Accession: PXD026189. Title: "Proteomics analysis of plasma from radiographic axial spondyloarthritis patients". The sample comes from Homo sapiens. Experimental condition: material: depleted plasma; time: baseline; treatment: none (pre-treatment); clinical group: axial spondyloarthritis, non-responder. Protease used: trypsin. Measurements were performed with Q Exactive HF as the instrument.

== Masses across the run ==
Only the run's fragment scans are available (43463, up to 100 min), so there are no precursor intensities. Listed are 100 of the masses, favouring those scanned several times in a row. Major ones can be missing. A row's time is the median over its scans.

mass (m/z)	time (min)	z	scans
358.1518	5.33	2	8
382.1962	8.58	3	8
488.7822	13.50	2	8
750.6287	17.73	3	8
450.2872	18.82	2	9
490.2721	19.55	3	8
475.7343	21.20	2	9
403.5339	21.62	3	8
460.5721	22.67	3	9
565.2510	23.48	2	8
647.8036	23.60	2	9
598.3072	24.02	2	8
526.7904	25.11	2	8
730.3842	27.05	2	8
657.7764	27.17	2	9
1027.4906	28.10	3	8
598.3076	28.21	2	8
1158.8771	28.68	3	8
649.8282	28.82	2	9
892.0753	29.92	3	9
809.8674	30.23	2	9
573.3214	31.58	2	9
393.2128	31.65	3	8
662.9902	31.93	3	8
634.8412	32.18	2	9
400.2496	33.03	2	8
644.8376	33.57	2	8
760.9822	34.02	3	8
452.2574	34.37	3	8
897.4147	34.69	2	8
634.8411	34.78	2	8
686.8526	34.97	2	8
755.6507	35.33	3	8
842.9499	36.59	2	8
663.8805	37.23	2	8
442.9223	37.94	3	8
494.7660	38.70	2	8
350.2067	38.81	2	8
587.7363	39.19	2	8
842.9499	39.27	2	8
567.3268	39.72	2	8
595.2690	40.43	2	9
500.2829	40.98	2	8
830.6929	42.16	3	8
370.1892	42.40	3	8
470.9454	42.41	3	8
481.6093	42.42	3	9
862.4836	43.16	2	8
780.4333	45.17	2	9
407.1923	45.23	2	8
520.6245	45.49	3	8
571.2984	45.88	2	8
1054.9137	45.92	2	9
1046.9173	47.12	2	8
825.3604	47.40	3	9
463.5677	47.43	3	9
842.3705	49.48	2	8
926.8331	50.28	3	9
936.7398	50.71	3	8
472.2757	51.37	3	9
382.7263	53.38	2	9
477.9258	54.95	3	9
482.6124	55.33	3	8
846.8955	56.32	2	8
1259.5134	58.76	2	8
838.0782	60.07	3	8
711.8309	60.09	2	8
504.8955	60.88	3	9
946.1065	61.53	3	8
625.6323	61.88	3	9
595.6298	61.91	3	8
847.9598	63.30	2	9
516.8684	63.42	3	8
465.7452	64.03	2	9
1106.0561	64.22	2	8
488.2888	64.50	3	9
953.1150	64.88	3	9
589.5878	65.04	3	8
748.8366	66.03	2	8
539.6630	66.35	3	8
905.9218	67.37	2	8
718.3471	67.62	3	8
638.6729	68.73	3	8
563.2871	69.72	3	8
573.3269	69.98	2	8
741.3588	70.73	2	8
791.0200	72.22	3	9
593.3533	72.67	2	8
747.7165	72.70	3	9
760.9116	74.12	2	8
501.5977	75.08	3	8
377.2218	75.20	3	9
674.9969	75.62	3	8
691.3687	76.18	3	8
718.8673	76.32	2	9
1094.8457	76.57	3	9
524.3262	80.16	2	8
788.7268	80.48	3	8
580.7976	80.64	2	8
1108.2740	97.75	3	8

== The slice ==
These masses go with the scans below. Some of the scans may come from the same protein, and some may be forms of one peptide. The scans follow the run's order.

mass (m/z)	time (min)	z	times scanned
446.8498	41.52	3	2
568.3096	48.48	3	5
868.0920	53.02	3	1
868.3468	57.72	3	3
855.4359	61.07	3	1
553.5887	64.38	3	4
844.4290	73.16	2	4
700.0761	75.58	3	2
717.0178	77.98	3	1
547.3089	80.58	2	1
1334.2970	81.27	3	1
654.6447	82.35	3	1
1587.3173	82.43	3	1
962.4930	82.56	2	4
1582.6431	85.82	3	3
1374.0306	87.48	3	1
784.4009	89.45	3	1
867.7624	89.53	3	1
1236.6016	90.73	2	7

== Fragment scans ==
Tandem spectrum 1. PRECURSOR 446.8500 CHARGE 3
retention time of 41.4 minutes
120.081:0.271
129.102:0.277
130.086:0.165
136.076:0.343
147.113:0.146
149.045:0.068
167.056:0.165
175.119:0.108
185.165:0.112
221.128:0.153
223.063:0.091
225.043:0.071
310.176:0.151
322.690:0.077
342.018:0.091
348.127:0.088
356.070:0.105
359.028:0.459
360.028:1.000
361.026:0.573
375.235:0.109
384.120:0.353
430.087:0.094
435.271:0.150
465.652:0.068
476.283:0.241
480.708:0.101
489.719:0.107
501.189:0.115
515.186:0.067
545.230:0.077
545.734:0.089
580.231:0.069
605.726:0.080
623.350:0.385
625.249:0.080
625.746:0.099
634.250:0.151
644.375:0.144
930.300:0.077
Interpreted peaks: 147.113 = y1 +K; 310.176 = y2 +Y; 489.719 = y8 2+; 634.250 = y10 2+ +C[+57.0215]E; 515.186 = b5; 930.300 = b8 +VD[+37.9469]Y; 129.102 = y1-H2O; 130.086 = y1-NH3; 480.708 = y8-H2O 2+; 545.230 = y9-H2O 2+; 545.734 = y9-NH3 2+; 625.249 = y10-H2O 2+; 625.746 = y10-NH3 2+; 136.076 = imm(Y)
Candidate sequences:
  AC[+57.0215]EPGVDYVYK with a calcium ion in place of two protons (+37.947 Da) (unlocalised) - 90%
Source protein: Complement C3 (C3, P01024)

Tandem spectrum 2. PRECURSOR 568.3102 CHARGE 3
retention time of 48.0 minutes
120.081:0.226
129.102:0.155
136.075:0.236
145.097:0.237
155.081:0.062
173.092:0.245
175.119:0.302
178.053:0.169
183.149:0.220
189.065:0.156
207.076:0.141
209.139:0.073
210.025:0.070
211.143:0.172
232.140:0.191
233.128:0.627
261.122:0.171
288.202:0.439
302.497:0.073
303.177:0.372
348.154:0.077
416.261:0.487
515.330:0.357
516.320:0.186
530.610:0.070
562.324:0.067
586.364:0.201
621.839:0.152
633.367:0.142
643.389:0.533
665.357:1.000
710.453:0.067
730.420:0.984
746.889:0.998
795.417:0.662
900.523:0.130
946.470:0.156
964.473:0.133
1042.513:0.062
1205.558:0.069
Interpreted peaks: 175.119 = y1 +R; 288.202 = y2 +I; 621.839 = y10 2+; 665.357 = y11 2+ +S; 746.889 = y12 2+ +Y; 795.417 = y13 2+ +P; 530.610 = y13 3+; 211.143 = b2 +LP; 1042.513 = b9-NH3; 183.149 = a2; 233.128 = internal PY-CO; 261.122 = internal PY; 348.154 = internal PYS; 136.075 = imm(Y)
Candidate sequences:
  LPYSVVRN[+0.9840]EQVEIR - 55%
  LPYSVVRNEQ[+0.9840]VEIR - 40%
The fragments leave the site open.
Source protein: Complement C3 (C3, P01024)

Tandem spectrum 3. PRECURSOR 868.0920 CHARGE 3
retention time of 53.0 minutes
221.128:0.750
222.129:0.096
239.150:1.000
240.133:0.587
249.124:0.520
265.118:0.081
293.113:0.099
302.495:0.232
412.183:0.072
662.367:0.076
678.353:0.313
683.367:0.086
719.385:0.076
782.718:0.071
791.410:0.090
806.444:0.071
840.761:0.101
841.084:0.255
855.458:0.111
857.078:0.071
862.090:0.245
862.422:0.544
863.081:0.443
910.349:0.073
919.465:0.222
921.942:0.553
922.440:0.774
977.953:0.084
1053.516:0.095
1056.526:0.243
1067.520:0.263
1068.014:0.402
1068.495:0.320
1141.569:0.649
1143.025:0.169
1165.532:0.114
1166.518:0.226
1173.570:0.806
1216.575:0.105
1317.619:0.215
Interpreted peaks: 662.367 = y6; 791.410 = y7 +E; 919.465 = y8 +Q; 1056.526 = y9 +H; 683.367 = y12 2+ +PVI; 1173.570 = y21 2+; 922.440 = b8; 1166.518 = b10 +ED; 1141.569 = y21-CH4SO 2+; 239.150 = b2-H2O; 240.133 = b2-NH3; 862.090 = precursor-H2O 3+; 862.422 = precursor-NH3 3+
Candidate sequences:
  QKPDGVFQEDAPVIHQEM[+15.9949]IGGLR with a sodium ion in place of a proton (+21.982 Da); the site is not settled - 40%
Source protein: Complement C3 (C3, P01024), if the peptide is right

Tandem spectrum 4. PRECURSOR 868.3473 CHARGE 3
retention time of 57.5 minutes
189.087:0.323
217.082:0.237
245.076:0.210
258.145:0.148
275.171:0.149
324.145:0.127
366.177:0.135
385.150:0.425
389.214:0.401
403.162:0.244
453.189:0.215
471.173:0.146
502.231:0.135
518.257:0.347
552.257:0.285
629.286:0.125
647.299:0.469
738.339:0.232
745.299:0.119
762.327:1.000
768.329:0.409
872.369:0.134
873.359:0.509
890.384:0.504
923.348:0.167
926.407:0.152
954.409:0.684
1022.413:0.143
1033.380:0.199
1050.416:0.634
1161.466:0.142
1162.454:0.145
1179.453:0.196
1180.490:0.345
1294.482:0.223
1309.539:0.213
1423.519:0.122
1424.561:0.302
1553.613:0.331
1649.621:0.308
Interpreted peaks: 275.171 = y2 +QK; 389.214 = y3 +N; 518.257 = y4 +E; 647.299 = y5 +E; 762.327 = y6 +D; 890.384 = y7 +Q; 1050.416 = y8 +C[+57.0215]; 1179.453 = y9 +E; 1294.482 = y10 +D; 1423.519 = y11 +E; 1649.621 = y13 +PE; 217.082 = b2 +DT; 403.162 = b3 +W; 502.231 = b4 +V; 768.329 = b6 +EH; 954.409 = b7 +W; 1180.490 = b9 +PE; 1309.539 = b10 +E; 1424.561 = b11 +D; 1553.613 = b12 +E; 258.145 = y2-NH3; 629.286 = y5-H2O; 745.299 = y6-NH3; 872.369 = y7-H2O; 873.359 = y7-NH3; 1033.380 = y8-NH3; 385.150 = b3-H2O; 189.087 = a2; 245.076 = internal ED; 324.145 = internal HW; 366.177 = internal VEH; 453.189 = internal EHW; 471.173 = internal PEED; 552.257 = internal WVEH
Candidate sequences:
  DTWVEHWPEEDEC[+57.0215]QDEENQK - 99%
Source protein: Complement C3 (C3, P01024)

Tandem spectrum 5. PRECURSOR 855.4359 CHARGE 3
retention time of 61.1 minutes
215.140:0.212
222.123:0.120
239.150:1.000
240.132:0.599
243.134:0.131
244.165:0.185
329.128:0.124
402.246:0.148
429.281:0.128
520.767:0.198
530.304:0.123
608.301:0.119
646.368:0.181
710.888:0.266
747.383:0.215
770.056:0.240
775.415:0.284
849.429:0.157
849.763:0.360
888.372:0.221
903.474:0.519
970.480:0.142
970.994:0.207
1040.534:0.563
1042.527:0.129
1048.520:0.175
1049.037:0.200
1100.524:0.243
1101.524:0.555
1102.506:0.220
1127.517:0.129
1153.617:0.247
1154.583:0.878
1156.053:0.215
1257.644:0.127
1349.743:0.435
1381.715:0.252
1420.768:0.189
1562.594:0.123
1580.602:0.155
Interpreted peaks: 402.246 = y4; 646.368 = y6 +MI; 775.415 = y7 +E; 903.474 = y8 +Q; 1040.534 = y9 +H; 520.767 = y9 2+; 1153.617 = y10 +I; 1349.743 = y12 +PV; 1420.768 = y13 +A; 710.888 = y13 2+; 970.480 = y17 2+; 1048.520 = y19 2+ +GV; 1154.583 = y21 2+ +PD; 770.056 = y21 3+; 239.150 = b2-H2O; 240.132 = b2-NH3; 608.301 = b6-NH3; 1127.517 = b10-NH3; 1101.524 = b20-H2O 2+; 849.429 = precursor-H2O 3+; 849.763 = precursor-NH3 3+
Candidate sequences:
  QKPDGVFQEDAPVIHQEMIGGLR - 99%
Source protein: Complement C3 (C3, P01024)

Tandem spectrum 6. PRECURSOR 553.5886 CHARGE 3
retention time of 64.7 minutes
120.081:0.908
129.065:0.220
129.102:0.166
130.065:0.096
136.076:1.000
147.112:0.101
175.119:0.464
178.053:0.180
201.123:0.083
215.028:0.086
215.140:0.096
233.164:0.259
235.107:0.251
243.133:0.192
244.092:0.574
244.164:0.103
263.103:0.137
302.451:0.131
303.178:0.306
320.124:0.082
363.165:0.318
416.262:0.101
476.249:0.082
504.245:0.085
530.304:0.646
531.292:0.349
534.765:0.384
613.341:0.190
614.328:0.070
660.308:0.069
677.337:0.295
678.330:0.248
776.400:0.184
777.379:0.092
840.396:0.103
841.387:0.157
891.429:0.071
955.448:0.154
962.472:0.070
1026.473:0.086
Interpreted peaks: 175.119 = y1 +R; 303.178 = y2 +Q; 416.262 = y3 +L; 531.292 = y4 +N[+0.9840]; 678.330 = y5 +M[+15.9949]; 841.387 = y6 +Y; 1026.473 = y8 +AN; 129.065 = b2 +AG; 244.092 = b3 +D; 504.245 = b5 +FL; 614.328 = y5-CH4SO; 891.429 = y7-CH4SO; 962.472 = y8-CH4SO; 476.249 = a5; 215.140 = internal LE-CO; 235.107 = internal DF-CO; 243.133 = internal LE; 263.103 = internal DF; 320.124 = internal GDF; 120.081 = imm(F); 136.076 = imm(Y)
Candidate sequences:
  AGDFLEANYM[+15.9949]N[+0.9840]LQR - 60%
  AGDFLEAN[+0.9840]YM[+15.9949]NLQR - 30%
The fragments leave the site open.
Source protein: Complement C3 (C3, P01024)

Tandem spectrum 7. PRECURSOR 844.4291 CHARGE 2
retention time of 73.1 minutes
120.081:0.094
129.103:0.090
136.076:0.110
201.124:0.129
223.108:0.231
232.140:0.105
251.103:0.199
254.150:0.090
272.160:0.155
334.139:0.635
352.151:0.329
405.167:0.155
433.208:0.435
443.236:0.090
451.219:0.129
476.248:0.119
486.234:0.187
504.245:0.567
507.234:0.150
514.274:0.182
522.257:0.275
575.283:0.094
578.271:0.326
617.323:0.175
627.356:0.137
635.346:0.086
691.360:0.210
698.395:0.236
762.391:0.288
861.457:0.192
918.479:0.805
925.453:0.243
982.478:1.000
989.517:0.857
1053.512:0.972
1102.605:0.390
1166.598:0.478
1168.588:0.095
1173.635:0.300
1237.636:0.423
Interpreted peaks: 232.140 = y2 +GR; 507.234 = y4 +QM[+15.9949]; 578.271 = y5 +A; 691.360 = y6 +L; 762.391 = y7 +A; 925.453 = y8 +Y; 982.478 = y9 +G; 1053.512 = y10 +A; 1166.598 = y11 +I; 1237.636 = y12 +A; 251.103 = b2 +SY; 352.151 = b3 +T; 451.219 = b4 +V; 522.257 = b5 +A; 635.346 = b6 +I; 443.236 = y4-CH4SO; 514.274 = y5-CH4SO; 627.356 = y6-CH4SO; 698.395 = y7-CH4SO; 861.457 = y8-CH4SO; 918.479 = y9-CH4SO; 989.517 = y10-CH4SO; 1102.605 = y11-CH4SO; 1173.635 = y12-CH4SO; 334.139 = b3-H2O; 433.208 = b4-H2O; 504.245 = b5-H2O; 617.323 = b6-H2O; 223.108 = a2; 201.124 = internal TV; 254.150 = internal TVA-H2O; 272.160 = internal TVA; 136.076 = imm(Y)
Candidate sequences:
  SYTVAIAGYALAQM[+15.9949]GR - 99%
Source protein: Complement C3 (C3, P01024)

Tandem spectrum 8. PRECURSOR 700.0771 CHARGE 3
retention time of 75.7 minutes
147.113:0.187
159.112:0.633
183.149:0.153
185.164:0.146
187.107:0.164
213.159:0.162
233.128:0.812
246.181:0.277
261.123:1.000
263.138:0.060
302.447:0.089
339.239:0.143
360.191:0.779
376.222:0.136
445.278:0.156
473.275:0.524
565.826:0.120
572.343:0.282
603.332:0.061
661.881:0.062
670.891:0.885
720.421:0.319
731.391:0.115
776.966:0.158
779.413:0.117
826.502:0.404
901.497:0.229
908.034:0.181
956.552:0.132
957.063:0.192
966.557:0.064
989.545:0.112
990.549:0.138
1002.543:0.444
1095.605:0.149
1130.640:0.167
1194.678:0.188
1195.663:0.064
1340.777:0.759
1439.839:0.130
Interpreted peaks: 147.113 = y1 +K; 246.181 = y2 +V; 603.332 = y5 +EVE; 731.391 = y6 +Q; 901.497 = y8 +GL; 1002.543 = y9 +T; 1130.640 = y10 +K; 565.826 = y10 2+; 1340.777 = y12 +PL; 670.891 = y12 2+; 1439.839 = y13 +V; 720.421 = y13 2+; 776.966 = y14 2+ +I; 826.502 = y15 2+ +V; 908.034 = y16 2+ +Y; 956.552 = y17 2+ +P; 187.107 = b2 +SV; 661.881 = y12-H2O 2+; 159.112 = a2; 185.164 = internal VI-CO; 213.159 = internal VI; 233.128 = internal PY-CO; 261.123 = internal PY; 263.138 = internal YV; 339.239 = internal PLK; 360.191 = internal VPY; 376.222 = internal YVI; 473.275 = internal PYVI; 572.343 = internal PYVIV
Candidate sequences:
  SVPYVIVPLKTGLQEVEVK - 99%
Source protein: Complement C3 (C3, P01024)

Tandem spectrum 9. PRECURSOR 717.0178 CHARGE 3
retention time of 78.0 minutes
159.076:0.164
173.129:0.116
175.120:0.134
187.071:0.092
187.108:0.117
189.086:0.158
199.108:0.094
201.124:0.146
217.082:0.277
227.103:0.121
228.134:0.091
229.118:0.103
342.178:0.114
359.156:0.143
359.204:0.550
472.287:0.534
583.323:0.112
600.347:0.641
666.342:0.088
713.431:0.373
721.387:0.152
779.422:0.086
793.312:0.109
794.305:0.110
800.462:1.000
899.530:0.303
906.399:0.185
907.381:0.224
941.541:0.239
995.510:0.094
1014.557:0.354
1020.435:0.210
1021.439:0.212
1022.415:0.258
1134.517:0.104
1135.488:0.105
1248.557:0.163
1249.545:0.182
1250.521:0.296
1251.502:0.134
Interpreted peaks: 175.120 = y1 +R; 359.204 = y3 +PS; 472.287 = y4 +L; 600.347 = y5 +Q; 713.431 = y6 +L; 800.462 = y7 +S; 899.530 = y8 +V; 1014.557 = y9 +D; 187.071 = b2 +DA; 907.381 = b8; 1022.415 = b9 +N[+0.9840]; 1135.488 = b10 +L; 1250.521 = b11 +D; 342.178 = y3-NH3; 228.134 = y4-NH3 2+; 583.323 = y5-NH3; 159.076 = a2; 173.129 = internal SL-CO; 187.108 = internal VS; 201.124 = internal SL; 229.118 = internal LN[+0.9840]
Candidate sequences:
  DAPDHQ[+0.9840]ELN[+0.9840]LDVSLQLPSR - 80%
Source protein: Complement C3 (C3, P01024), if the peptide is right

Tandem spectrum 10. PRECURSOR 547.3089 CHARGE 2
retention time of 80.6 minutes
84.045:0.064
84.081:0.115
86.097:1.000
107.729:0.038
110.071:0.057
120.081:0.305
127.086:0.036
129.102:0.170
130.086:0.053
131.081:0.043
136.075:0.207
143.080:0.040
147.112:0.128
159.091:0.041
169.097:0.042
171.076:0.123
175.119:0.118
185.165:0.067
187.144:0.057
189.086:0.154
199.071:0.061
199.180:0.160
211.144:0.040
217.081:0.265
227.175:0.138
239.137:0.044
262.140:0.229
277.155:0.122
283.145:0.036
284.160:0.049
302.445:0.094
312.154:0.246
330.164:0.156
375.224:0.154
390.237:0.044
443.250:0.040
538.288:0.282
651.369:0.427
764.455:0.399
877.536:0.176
Interpreted peaks: 147.112 = y1 +K; 262.140 = y2 +D; 375.224 = y3 +L; 538.288 = y4 +Y; 651.369 = y5 +I; 764.455 = y6 +I; 877.536 = y7 +L; 217.081 = b2 +N[+0.9840]T; 330.164 = b3 +L; 443.250 = b4 +I; 129.102 = y1-H2O; 130.086 = y1-NH3; 199.071 = b2-H2O; 312.154 = b3-H2O; 189.086 = a2; 199.180 = internal LI-CO; 227.175 = internal LI; 277.155 = internal IY; 390.237 = internal IIY; 84.081 = imm(K-NH3); 86.097 = imm(L/I); 136.075 = imm(Y)
Candidate sequences:
  N[+0.9840]TLIIYLDK - 98%
Source protein: Complement C3 (C3, P01024)

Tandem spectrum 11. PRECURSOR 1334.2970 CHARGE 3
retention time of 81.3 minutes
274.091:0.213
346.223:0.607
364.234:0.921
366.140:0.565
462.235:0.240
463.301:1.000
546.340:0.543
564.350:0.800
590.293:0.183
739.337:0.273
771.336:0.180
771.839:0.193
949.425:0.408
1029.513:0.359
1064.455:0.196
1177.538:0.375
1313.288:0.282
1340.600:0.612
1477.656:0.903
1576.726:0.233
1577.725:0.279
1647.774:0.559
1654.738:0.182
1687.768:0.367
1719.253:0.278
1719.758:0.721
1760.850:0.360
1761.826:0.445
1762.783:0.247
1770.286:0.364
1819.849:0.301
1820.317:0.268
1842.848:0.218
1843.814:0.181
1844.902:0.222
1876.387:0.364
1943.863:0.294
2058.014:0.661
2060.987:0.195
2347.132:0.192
Interpreted peaks: 462.235 = y3 +WEK; 590.293 = y4 +Q; 949.425 = y7 +ETE; 1064.455 = y8 +D; 1177.538 = y9 +L; 1340.600 = y10 +Y; 1477.656 = y11 +H; 739.337 = y11 2+; 1576.726 = y12 +V; 1647.774 = y13 +A; 1760.850 = y14 +I; 2058.014 = y17 +PTV; 1029.513 = y17 2+; 2347.132 = y20 +GMT; 1719.253 = y30 2+; 364.234 = b3 +HLI; 463.301 = b4 +V; 564.350 = b5 +T; 771.336 = b14 2+; 1943.863 = b18; 346.223 = b3-H2O; 546.340 = b5-H2O; 1761.826 = b32-NH3 2+; 771.839 = b14 2+ iso1; 1577.725 = y12 iso1; 1719.758 = y30 2+ iso1
Candidate sequences:
  HLIVTPSGC[+57.0215]GEQ[+0.9840]NM[+15.9949]IGMTPTVIAVHYLDETEQWEK - 60%
  HLIVTPSGC[+57.0215]GEQN[+0.9840]M[+15.9949]IGMTPTVIAVHYLDETEQWEK - 30%
The fragments leave the site open.
Source protein: Complement C3 (C3, P01024)

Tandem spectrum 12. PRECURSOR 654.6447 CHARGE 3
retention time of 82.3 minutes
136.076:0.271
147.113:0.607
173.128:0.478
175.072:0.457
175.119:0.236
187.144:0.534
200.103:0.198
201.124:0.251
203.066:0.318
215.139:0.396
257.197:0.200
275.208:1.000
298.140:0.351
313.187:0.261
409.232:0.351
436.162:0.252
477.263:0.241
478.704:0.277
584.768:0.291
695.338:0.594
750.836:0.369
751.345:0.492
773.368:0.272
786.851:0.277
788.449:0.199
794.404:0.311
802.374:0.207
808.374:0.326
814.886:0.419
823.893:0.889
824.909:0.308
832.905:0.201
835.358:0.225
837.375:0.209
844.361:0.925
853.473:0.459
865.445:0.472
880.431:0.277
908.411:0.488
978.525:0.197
Interpreted peaks: 147.113 = y1 +K; 275.208 = y2 +K; 477.263 = y4 +SD; 695.338 = y6 +SM; 794.404 = y7 +V; 865.445 = y8 +A; 978.525 = y9 +L; 773.368 = y13 2+; 823.893 = y14 2+ +T; 880.431 = y15 2+ +I; 203.066 = b2 +DS; 908.411 = b16 2+; 257.197 = y2-H2O; 814.886 = y14-H2O 2+; 298.140 = b3-H2O; 175.072 = a2; 173.128 = internal SI-CO; 187.144 = internal IT-CO; 201.124 = internal SI; 215.139 = internal IT
Candidate sequences:
  DSITTWEILAVSMSDKK, carrying a calcium ion in place of two protons (+37.947 Da) at an undetermined site - 90%
Source protein: Complement C3 (C3, P01024)

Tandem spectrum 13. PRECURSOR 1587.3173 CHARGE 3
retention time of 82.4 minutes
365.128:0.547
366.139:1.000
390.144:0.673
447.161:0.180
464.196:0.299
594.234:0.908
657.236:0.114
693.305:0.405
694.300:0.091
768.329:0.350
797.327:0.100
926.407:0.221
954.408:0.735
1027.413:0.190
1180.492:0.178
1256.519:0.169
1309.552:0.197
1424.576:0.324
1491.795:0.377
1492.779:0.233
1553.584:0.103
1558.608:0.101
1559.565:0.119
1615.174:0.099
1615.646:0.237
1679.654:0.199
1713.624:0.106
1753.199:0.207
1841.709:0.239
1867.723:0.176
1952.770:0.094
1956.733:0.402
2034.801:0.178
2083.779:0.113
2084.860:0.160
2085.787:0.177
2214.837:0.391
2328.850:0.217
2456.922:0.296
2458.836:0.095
Against scan 4, this peptide measures about 2156.91 Da heavier. Recurring here: that scan's b6, b7, b9, b10 and b11.
Interpreted peaks: 390.144 = y3 +C[+57.0215]PN; 447.161 = y4 +G; 594.234 = y5 +F; 693.305 = y6 +V; 1256.519 = y11; 768.329 = b6; 954.408 = b7 +W; 1180.492 = b9 +PE; 1309.552 = b10 +E; 1424.576 = b11 +D; 1713.624 = b13 +EC[+57.0215]; 1841.709 = b14 +Q; 1956.733 = b15 +D; 2085.787 = b16 +E; 2214.837 = b17 +E; 2328.850 = b18 +N; 2456.922 = b19 +Q; 1558.608 = b24 2+; 1867.723 = b30 2+; 365.128 = internal FGC[+57.0215]; 464.196 = internal VFGC[+57.0215]
Candidate sequences:
  DTWVEHWPEEDEC[+57.0215]QDEENQKQC[+57.0215]QDLGAFTESM[+15.9949]VVFGC[+57.0215]PN - 98%
Source protein: Complement C3 (C3, P01024)

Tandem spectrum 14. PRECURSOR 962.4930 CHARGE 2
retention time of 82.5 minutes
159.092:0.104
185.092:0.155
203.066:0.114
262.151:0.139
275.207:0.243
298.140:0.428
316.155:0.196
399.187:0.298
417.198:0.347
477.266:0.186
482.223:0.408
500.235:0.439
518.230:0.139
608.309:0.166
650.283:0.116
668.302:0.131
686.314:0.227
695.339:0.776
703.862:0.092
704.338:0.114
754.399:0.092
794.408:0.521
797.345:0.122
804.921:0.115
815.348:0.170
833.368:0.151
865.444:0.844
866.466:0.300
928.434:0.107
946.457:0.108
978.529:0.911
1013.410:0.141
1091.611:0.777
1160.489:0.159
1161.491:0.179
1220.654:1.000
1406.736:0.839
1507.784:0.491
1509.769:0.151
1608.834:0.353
Against scan 12, this peptide measures about 37.94 Da lighter. The peaks in common include scan 12's b2, y2, y4, y6, y7, y8 and y9. Shifted by that mass, divided by the ion's charge: that scan's y13 2+ to 754.399, y14 2+ to 804.921.
Interpreted peaks: 275.207 = y2 +KK; 477.266 = y4 +SD; 608.309 = y5 +M; 695.339 = y6 +S; 794.408 = y7 +V; 865.444 = y8 +A; 978.529 = y9 +L; 1091.611 = y10 +I; 1220.654 = y11 +E; 1406.736 = y12 +W; 703.862 = y12 2+; 1507.784 = y13 +T; 754.399 = y13 2+; 1608.834 = y14 +T; 804.921 = y14 2+; 203.066 = b2 +DS; 316.155 = b3 +I; 417.198 = b4 +T; 833.368 = b7 +TWE; 946.457 = b8 +I; 298.140 = b3-H2O; 399.187 = b4-H2O; 500.235 = b5-H2O; 686.314 = b6-H2O; 815.348 = b7-H2O; 928.434 = b8-H2O; 159.092 = imm(W)
Candidate sequences:
  DSITTWEILAVSMSDKK - 99%
Source protein: Complement C3 (C3, P01024)

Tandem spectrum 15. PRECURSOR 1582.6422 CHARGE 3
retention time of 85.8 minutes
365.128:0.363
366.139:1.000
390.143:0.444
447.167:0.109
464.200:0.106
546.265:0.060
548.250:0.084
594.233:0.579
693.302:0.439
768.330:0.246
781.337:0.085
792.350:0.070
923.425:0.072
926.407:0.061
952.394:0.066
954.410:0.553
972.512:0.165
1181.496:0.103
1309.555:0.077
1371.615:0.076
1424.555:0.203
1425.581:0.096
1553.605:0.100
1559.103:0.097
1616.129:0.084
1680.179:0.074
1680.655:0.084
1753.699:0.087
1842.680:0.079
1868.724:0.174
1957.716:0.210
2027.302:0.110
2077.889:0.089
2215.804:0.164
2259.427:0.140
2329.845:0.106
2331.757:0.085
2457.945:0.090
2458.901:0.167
Interpreted peaks: 390.143 = y3 +C[+57.0215]PN; 447.167 = y4 +G; 594.233 = y5 +F; 693.302 = y6 +V; 923.425 = y8 +MV; 768.330 = b6; 954.410 = b7 +W; 1309.555 = b10 +PEE; 1424.555 = b11 +D; 1553.605 = b12 +E; 1842.680 = b14 +C[+57.0215]Q[+0.9840]; 1957.716 = b15 +D; 2215.804 = b17 +EE; 2329.845 = b18 +N; 2458.901 = b19 +Q[+0.9840]; 1616.129 = b25 2+; 1680.179 = b27 2+ +GA; 1753.699 = b28 2+ +F; 1868.724 = b30 2+ +TE; 2027.302 = b33 2+ +SMV; 365.128 = internal FGC[+57.0215]; 464.200 = internal VFGC[+57.0215]
Candidate sequences:
  DTWVEHWPEEDEC[+57.0215]Q[+0.9840]DEENQ[+0.9840]KQC[+57.0215]QDLGAFTESMVVFGC[+57.0215]PN - 40%
  DTWVEHWPEEDEC[+57.0215]Q[+0.9840]DEEN[+0.9840]QKQC[+57.0215]QDLGAFTESMVVFGC[+57.0215]PN - 15%
  DTWVEHWPEEDEC[+57.0215]Q[+0.9840]DEENQKQC[+57.0215]Q[+0.9840]DLGAFTESMVVFGC[+57.0215]PN - 15%
  DTWVEHWPEEDEC[+57.0215]Q[+0.9840]DEENQKQ[+0.9840]C[+57.0215]QDLGAFTESMVVFGC[+57.0215]PN - 15%
The fragments leave the site open.
Source protein: Complement C3 (C3, P01024)

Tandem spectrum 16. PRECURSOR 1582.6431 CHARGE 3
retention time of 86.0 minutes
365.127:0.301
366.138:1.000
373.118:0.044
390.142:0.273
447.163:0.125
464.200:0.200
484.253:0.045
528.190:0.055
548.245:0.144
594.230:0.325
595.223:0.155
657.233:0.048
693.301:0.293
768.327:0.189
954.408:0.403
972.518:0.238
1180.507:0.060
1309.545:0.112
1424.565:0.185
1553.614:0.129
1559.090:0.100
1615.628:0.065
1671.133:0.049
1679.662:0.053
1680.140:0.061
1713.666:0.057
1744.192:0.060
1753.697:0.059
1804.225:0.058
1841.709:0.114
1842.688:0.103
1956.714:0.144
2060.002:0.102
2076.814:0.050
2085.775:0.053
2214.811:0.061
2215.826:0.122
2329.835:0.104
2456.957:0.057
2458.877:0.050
Interpreted peaks: 390.142 = y3 +C[+57.0215]PN; 447.163 = y4 +G; 594.230 = y5 +F; 693.301 = y6 +V; 768.327 = b6; 954.408 = b7 +W; 1180.507 = b9 +PE; 1309.545 = b10 +E; 1424.565 = b11 +D; 1553.614 = b12 +E; 1713.666 = b13 +C[+57.0215]; 1841.709 = b14 +Q; 1956.714 = b15 +D; 2085.775 = b16 +E; 2214.811 = b17 +E; 2329.835 = b18 +N[+0.9840]; 1559.090 = b24 2+; 1615.628 = b25 2+ +L; 1679.662 = b27 2+ +GA; 373.118 = y3-NH3; 1671.133 = b27-NH3 2+; 1744.192 = b28-H2O 2+; 365.127 = internal FGC[+57.0215]; 2215.826 = b17 iso1
Candidate sequences:
  DTWVEHWPEEDEC[+57.0215]QDEEN[+0.9840]QKQC[+57.0215]QDLGAFTESMVVFGC[+57.0215]PN as its M+1 isotope - 75%
  DTWVEHWPEEDEC[+57.0215]QDEENQ[+0.9840]KQC[+57.0215]QDLGAFTESMVVFGC[+57.0215]PN as its M+1 isotope - 5%
Source protein: Complement C3 (C3, P01024), if the peptide is right

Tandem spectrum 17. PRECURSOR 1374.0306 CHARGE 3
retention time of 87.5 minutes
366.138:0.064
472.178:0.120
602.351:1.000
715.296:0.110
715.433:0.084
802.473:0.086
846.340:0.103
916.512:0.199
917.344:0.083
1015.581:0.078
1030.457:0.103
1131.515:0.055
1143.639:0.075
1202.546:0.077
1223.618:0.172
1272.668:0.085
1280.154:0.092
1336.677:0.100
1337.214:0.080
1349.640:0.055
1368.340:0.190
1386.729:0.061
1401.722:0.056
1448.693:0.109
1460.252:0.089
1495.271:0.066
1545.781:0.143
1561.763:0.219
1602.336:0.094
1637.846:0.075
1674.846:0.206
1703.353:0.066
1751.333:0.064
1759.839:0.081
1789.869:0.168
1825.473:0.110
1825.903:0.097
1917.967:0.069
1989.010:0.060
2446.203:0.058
Interpreted peaks: 602.351 = y6; 715.433 = y7 +L; 802.473 = y8 +S; 916.512 = y9 +N; 1015.581 = y10 +V; 1143.639 = y11 +Q; 1272.668 = y12 +E; 1401.722 = y13 +E; 1789.869 = y16 +DIC[+57.0215]; 1917.967 = y17 +K; 1989.010 = y18 +A; 1336.677 = y24 2+; 1495.271 = y27 2+ +AFV; 1545.781 = y28 2+ +T; 1602.336 = y29 2+ +L; 1637.846 = y30 2+ +A; 1703.353 = y31 2+ +M; 472.178 = b4; 715.296 = b6 +KD; 846.340 = b7 +M; 1030.457 = b9 +AL; 1131.515 = b10 +T; 1202.546 = b11 +A; 1349.640 = b12 +F; 1448.693 = b13 +V; 1561.763 = b14 +L; 1674.846 = b15 +I; 2446.203 = b22; 1223.618 = b22 2+; 1280.154 = b23 2+ +I; 1759.839 = b31 2+; 1751.333 = b31-NH3 2+; 1368.340 = precursor-NH3 3+
Candidate sequences:
  NNNEKDMALTAFVLISLQEAKDIC[+57.0215]EEQVNSLPGSITK - 99%
Source protein: Complement C3 (C3, P01024)

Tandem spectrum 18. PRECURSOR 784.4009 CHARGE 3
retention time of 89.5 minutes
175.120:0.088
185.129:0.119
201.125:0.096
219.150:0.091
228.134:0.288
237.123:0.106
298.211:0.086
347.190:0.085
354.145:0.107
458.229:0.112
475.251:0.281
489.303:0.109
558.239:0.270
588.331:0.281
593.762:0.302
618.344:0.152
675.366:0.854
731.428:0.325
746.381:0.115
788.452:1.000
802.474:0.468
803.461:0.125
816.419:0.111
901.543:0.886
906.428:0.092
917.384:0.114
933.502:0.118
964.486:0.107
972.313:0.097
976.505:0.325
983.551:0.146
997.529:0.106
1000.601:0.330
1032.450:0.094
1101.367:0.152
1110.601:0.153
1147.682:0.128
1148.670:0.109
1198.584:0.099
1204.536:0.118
Interpreted peaks: 347.190 = y3 +EAK; 475.251 = y4 +Q; 588.331 = y5 +L; 675.366 = y6 +S; 788.452 = y7 +I; 901.543 = y8 +L; 1000.601 = y9 +V; 1147.682 = y10 +F; 1032.450 = b9; 1204.536 = b11 +TA; 201.125 = y2-NH3; 458.229 = y4-NH3; 558.239 = b10-H2O 2+; 593.762 = b11-H2O 2+; 185.129 = internal AL
Candidate sequences:
  N[+0.9840]N[+0.9840]NEKDMALTAFVLISLQEAK - 20%
  NN[+0.9840]N[+0.9840]EKDMALTAFVLISLQEAK - 10%
  NN[+0.9840]NEKDMALTAFVLISLQEAK as its M+1 isotope - 10%
  N[+0.9840]NN[+0.9840]EKDMALTAFVLISLQEAK - 10%
Source protein: Complement C3 (C3, P01024), if the peptide is right

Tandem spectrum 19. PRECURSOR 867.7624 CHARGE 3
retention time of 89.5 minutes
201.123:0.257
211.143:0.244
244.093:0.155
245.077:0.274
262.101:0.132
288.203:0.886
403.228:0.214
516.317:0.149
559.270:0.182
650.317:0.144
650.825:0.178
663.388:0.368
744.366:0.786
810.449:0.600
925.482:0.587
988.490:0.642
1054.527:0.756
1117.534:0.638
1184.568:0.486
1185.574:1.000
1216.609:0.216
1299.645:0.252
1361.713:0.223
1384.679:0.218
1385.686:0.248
Interpreted peaks: 288.203 = y2 +LR; 403.228 = y3 +D; 516.317 = y4 +I; 663.388 = y5 +F; 810.449 = y6 +F; 925.482 = y7 +D; 1054.527 = y8 +Q[+0.9840]; 1185.574 = y9 +M; 1385.686 = y11 +TV; 744.366 = b7; 988.490 = b9 +PF; 1117.534 = b10 +E; 559.270 = b10 2+; 1216.609 = b11 +V; 1299.645 = b12-H2O; 650.317 = b12-H2O 2+; 650.825 = b12-NH3 2+; 201.123 = internal VT; 245.077 = internal Q[+0.9840]D
Candidate sequences:
  KGIC[+57.0215]VADPFEVTVMQ[+0.9840]DFFIDLR - 99%
Source protein: Complement C3 (C3, P01024)

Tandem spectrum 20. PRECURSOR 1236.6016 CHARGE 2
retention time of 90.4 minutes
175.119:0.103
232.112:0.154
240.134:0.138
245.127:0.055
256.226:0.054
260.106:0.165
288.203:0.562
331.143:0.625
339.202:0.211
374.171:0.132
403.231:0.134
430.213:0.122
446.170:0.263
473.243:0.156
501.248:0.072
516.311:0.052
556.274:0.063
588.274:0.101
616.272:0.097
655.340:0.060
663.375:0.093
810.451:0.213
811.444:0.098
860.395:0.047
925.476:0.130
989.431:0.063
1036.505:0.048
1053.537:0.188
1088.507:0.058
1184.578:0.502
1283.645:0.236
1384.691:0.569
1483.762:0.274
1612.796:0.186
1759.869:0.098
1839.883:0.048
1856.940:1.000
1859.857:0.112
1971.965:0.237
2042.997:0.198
Compared with scan 19, this peptide measures about 129.08 Da lighter. Recurring here: scan 19's y2, y3, y4, y5, y6 and y7.
Interpreted peaks: 175.119 = y1 +R; 288.203 = y2 +L; 403.231 = y3 +D; 516.311 = y4 +I; 663.375 = y5 +F; 810.451 = y6 +F; 925.476 = y7 +D; 1053.537 = y8 +Q; 1184.578 = y9 +M; 1283.645 = y10 +V; 1384.691 = y11 +T; 1483.762 = y12 +V; 1612.796 = y13 +E; 1759.869 = y14 +F; 1856.940 = y15 +P; 1971.965 = y16 +D; 2042.997 = y17 +A; 331.143 = b3 +GIC[+57.0215]; 430.213 = b4 +V; 501.248 = b5 +A; 616.272 = b6 +D; 860.395 = b8 +PF; 989.431 = b9 +E; 1088.507 = b10 +V; 1036.505 = y8-NH3; 1839.883 = y15-NH3; 232.112 = internal C[+57.0215]V-CO; 245.127 = internal PF; 260.106 = internal C[+57.0215]V; 374.171 = internal PFE; 446.170 = internal C[+57.0215]VAD; 473.243 = internal PFEV
Candidate sequences:
  GIC[+57.0215]VADPFEVTVMQDFFIDLR - 99%
Source protein: Complement C3 (C3, P01024)

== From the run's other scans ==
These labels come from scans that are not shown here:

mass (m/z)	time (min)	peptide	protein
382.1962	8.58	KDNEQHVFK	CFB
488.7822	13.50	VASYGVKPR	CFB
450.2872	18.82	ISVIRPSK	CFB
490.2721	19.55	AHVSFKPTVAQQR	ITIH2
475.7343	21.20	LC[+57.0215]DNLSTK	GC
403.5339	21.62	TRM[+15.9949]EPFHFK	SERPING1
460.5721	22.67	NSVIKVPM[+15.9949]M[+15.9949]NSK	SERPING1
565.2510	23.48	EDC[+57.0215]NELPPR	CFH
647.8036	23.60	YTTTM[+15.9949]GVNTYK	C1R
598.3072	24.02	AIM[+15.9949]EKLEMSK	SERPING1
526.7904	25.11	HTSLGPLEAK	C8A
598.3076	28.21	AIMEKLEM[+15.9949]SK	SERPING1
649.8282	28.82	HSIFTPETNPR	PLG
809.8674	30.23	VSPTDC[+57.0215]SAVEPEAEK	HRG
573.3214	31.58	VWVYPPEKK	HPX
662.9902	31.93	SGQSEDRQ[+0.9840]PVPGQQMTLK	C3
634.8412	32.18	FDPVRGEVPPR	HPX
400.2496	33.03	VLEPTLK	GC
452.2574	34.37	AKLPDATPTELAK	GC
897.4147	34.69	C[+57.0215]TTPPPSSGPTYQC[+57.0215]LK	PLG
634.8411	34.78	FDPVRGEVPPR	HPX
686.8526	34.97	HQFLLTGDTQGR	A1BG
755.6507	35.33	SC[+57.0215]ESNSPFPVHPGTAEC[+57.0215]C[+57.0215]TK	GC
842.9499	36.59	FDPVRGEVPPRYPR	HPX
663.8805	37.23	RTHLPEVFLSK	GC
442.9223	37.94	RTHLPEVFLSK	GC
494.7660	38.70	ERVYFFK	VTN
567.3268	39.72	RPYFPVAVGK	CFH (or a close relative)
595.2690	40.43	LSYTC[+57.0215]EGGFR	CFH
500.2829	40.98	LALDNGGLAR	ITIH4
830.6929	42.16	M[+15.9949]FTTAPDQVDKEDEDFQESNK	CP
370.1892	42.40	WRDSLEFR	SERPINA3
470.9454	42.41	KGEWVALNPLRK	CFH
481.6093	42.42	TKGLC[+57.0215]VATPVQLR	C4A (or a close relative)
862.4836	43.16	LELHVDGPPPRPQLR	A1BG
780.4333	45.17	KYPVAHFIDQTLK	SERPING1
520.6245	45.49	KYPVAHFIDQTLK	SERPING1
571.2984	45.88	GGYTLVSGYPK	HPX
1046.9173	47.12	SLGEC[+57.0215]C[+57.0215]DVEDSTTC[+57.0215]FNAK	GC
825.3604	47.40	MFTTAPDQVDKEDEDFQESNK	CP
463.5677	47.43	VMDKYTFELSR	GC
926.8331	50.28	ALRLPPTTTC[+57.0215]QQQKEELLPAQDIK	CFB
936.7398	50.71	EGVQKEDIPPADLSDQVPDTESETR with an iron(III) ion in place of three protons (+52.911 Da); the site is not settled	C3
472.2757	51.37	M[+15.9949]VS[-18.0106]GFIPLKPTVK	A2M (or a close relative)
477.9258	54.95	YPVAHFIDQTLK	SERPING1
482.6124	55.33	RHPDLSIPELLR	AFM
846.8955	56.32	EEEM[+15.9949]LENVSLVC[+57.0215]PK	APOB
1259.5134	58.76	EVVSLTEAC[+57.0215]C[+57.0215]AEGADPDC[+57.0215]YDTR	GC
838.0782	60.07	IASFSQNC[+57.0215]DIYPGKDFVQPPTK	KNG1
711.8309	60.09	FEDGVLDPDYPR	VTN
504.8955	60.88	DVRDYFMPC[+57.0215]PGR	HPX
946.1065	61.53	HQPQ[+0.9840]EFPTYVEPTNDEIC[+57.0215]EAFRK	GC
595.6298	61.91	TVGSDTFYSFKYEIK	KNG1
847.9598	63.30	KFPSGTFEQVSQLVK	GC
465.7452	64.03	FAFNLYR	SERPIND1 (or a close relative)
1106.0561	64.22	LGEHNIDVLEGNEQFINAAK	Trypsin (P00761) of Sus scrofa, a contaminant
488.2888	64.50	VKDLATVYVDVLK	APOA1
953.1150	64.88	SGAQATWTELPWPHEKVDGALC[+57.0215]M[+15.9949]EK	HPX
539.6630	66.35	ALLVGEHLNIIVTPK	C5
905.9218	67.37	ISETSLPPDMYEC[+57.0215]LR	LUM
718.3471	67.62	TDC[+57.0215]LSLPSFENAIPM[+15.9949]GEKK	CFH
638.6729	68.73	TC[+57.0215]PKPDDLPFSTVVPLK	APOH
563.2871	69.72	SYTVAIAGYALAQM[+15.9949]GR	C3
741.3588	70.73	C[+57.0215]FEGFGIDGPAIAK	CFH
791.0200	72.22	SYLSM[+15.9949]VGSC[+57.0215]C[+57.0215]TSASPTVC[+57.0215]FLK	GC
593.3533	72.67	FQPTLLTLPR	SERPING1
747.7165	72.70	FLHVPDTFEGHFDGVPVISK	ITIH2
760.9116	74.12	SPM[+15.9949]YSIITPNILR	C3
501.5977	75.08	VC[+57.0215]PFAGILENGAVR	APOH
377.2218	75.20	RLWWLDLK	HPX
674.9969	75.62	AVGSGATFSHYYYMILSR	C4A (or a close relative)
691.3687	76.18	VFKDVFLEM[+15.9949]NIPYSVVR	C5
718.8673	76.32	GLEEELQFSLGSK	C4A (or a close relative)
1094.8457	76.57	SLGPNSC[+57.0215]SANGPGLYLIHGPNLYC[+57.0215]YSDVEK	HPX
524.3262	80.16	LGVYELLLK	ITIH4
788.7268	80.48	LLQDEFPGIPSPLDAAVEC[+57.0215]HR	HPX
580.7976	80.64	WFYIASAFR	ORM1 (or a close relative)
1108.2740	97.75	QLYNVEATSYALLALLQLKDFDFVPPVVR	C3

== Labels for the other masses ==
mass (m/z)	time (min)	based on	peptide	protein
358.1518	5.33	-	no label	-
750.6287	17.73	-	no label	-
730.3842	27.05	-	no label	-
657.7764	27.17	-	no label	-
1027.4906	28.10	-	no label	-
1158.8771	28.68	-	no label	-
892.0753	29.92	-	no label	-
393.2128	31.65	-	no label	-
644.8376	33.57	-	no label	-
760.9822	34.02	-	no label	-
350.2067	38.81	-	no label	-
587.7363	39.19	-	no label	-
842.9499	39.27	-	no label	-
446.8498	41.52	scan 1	AC[+57.0215]EPGVDYVYK + a calcium ion in place of two protons (+37.947 Da) (site open)	C3
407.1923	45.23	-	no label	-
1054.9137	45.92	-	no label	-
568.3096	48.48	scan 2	LPYSVVRN[+0.9840]EQVEIR (site uncertain)	C3
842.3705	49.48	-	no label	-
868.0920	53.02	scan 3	QKPDGVFQEDAPVIHQEM[+15.9949]IGGLR with a sodium ion in place of a proton (+21.982 Da); the site is not settled (only a guess)	C3, if the peptide is right
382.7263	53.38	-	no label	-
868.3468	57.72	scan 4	DTWVEHWPEEDEC[+57.0215]QDEENQK	C3
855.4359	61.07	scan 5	QKPDGVFQEDAPVIHQEMIGGLR	C3
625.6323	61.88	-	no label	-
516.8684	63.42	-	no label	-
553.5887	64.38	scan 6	AGDFLEANYM[+15.9949]N[+0.9840]LQR (site uncertain)	C3
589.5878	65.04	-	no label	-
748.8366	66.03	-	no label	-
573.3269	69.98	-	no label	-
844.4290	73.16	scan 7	SYTVAIAGYALAQM[+15.9949]GR	C3
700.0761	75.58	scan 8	SVPYVIVPLKTGLQEVEVK	C3
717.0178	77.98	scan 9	DAPDHQ[+0.9840]ELN[+0.9840]LDVSLQLPSR (uncertain)	C3, if the peptide is right
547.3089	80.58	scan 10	N[+0.9840]TLIIYLDK	C3
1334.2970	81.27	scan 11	HLIVTPSGC[+57.0215]GEQ[+0.9840]NM[+15.9949]IGMTPTVIAVHYLDETEQWEK (site uncertain)	C3
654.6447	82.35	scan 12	DSITTWEILAVSMSDKK with a calcium ion in place of two protons (+37.947 Da); the site is not settled	C3
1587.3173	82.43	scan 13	DTWVEHWPEEDEC[+57.0215]QDEENQKQC[+57.0215]QDLGAFTESM[+15.9949]VVFGC[+57.0215]PN	C3
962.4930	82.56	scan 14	DSITTWEILAVSMSDKK	C3
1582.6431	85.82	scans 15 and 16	DTWVEHWPEEDEC[+57.0215]QDEEN[+0.9840]QKQC[+57.0215]QDLGAFTESMVVFGC[+57.0215]PN as its M+1 isotope (uncertain)	C3, if the peptide is right
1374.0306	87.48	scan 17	NNNEKDMALTAFVLISLQEAKDIC[+57.0215]EEQVNSLPGSITK	C3
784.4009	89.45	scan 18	N[+0.9840]N[+0.9840]NEKDMALTAFVLISLQEAK (only a guess)	C3, if the peptide is right
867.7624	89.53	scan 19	KGIC[+57.0215]VADPFEVTVMQ[+0.9840]DFFIDLR	C3
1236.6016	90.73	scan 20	GIC[+57.0215]VADPFEVTVMQDFFIDLR	C3

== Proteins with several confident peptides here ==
- Scans 1, 2, 4, 5, 6, 7, 8, 10, 11, 12, 13, 14, 15, 17, 19 and 20: 14 peptides of Complement C3 (C3, P01024). These scans cover residues 797-848, 895-913, 1002-1036, 1112-1201, 1442-1450, 1536-1546 and 1625-1663 of its 1663 residues. Scans 3, 9, 16 and 18 may belong here too.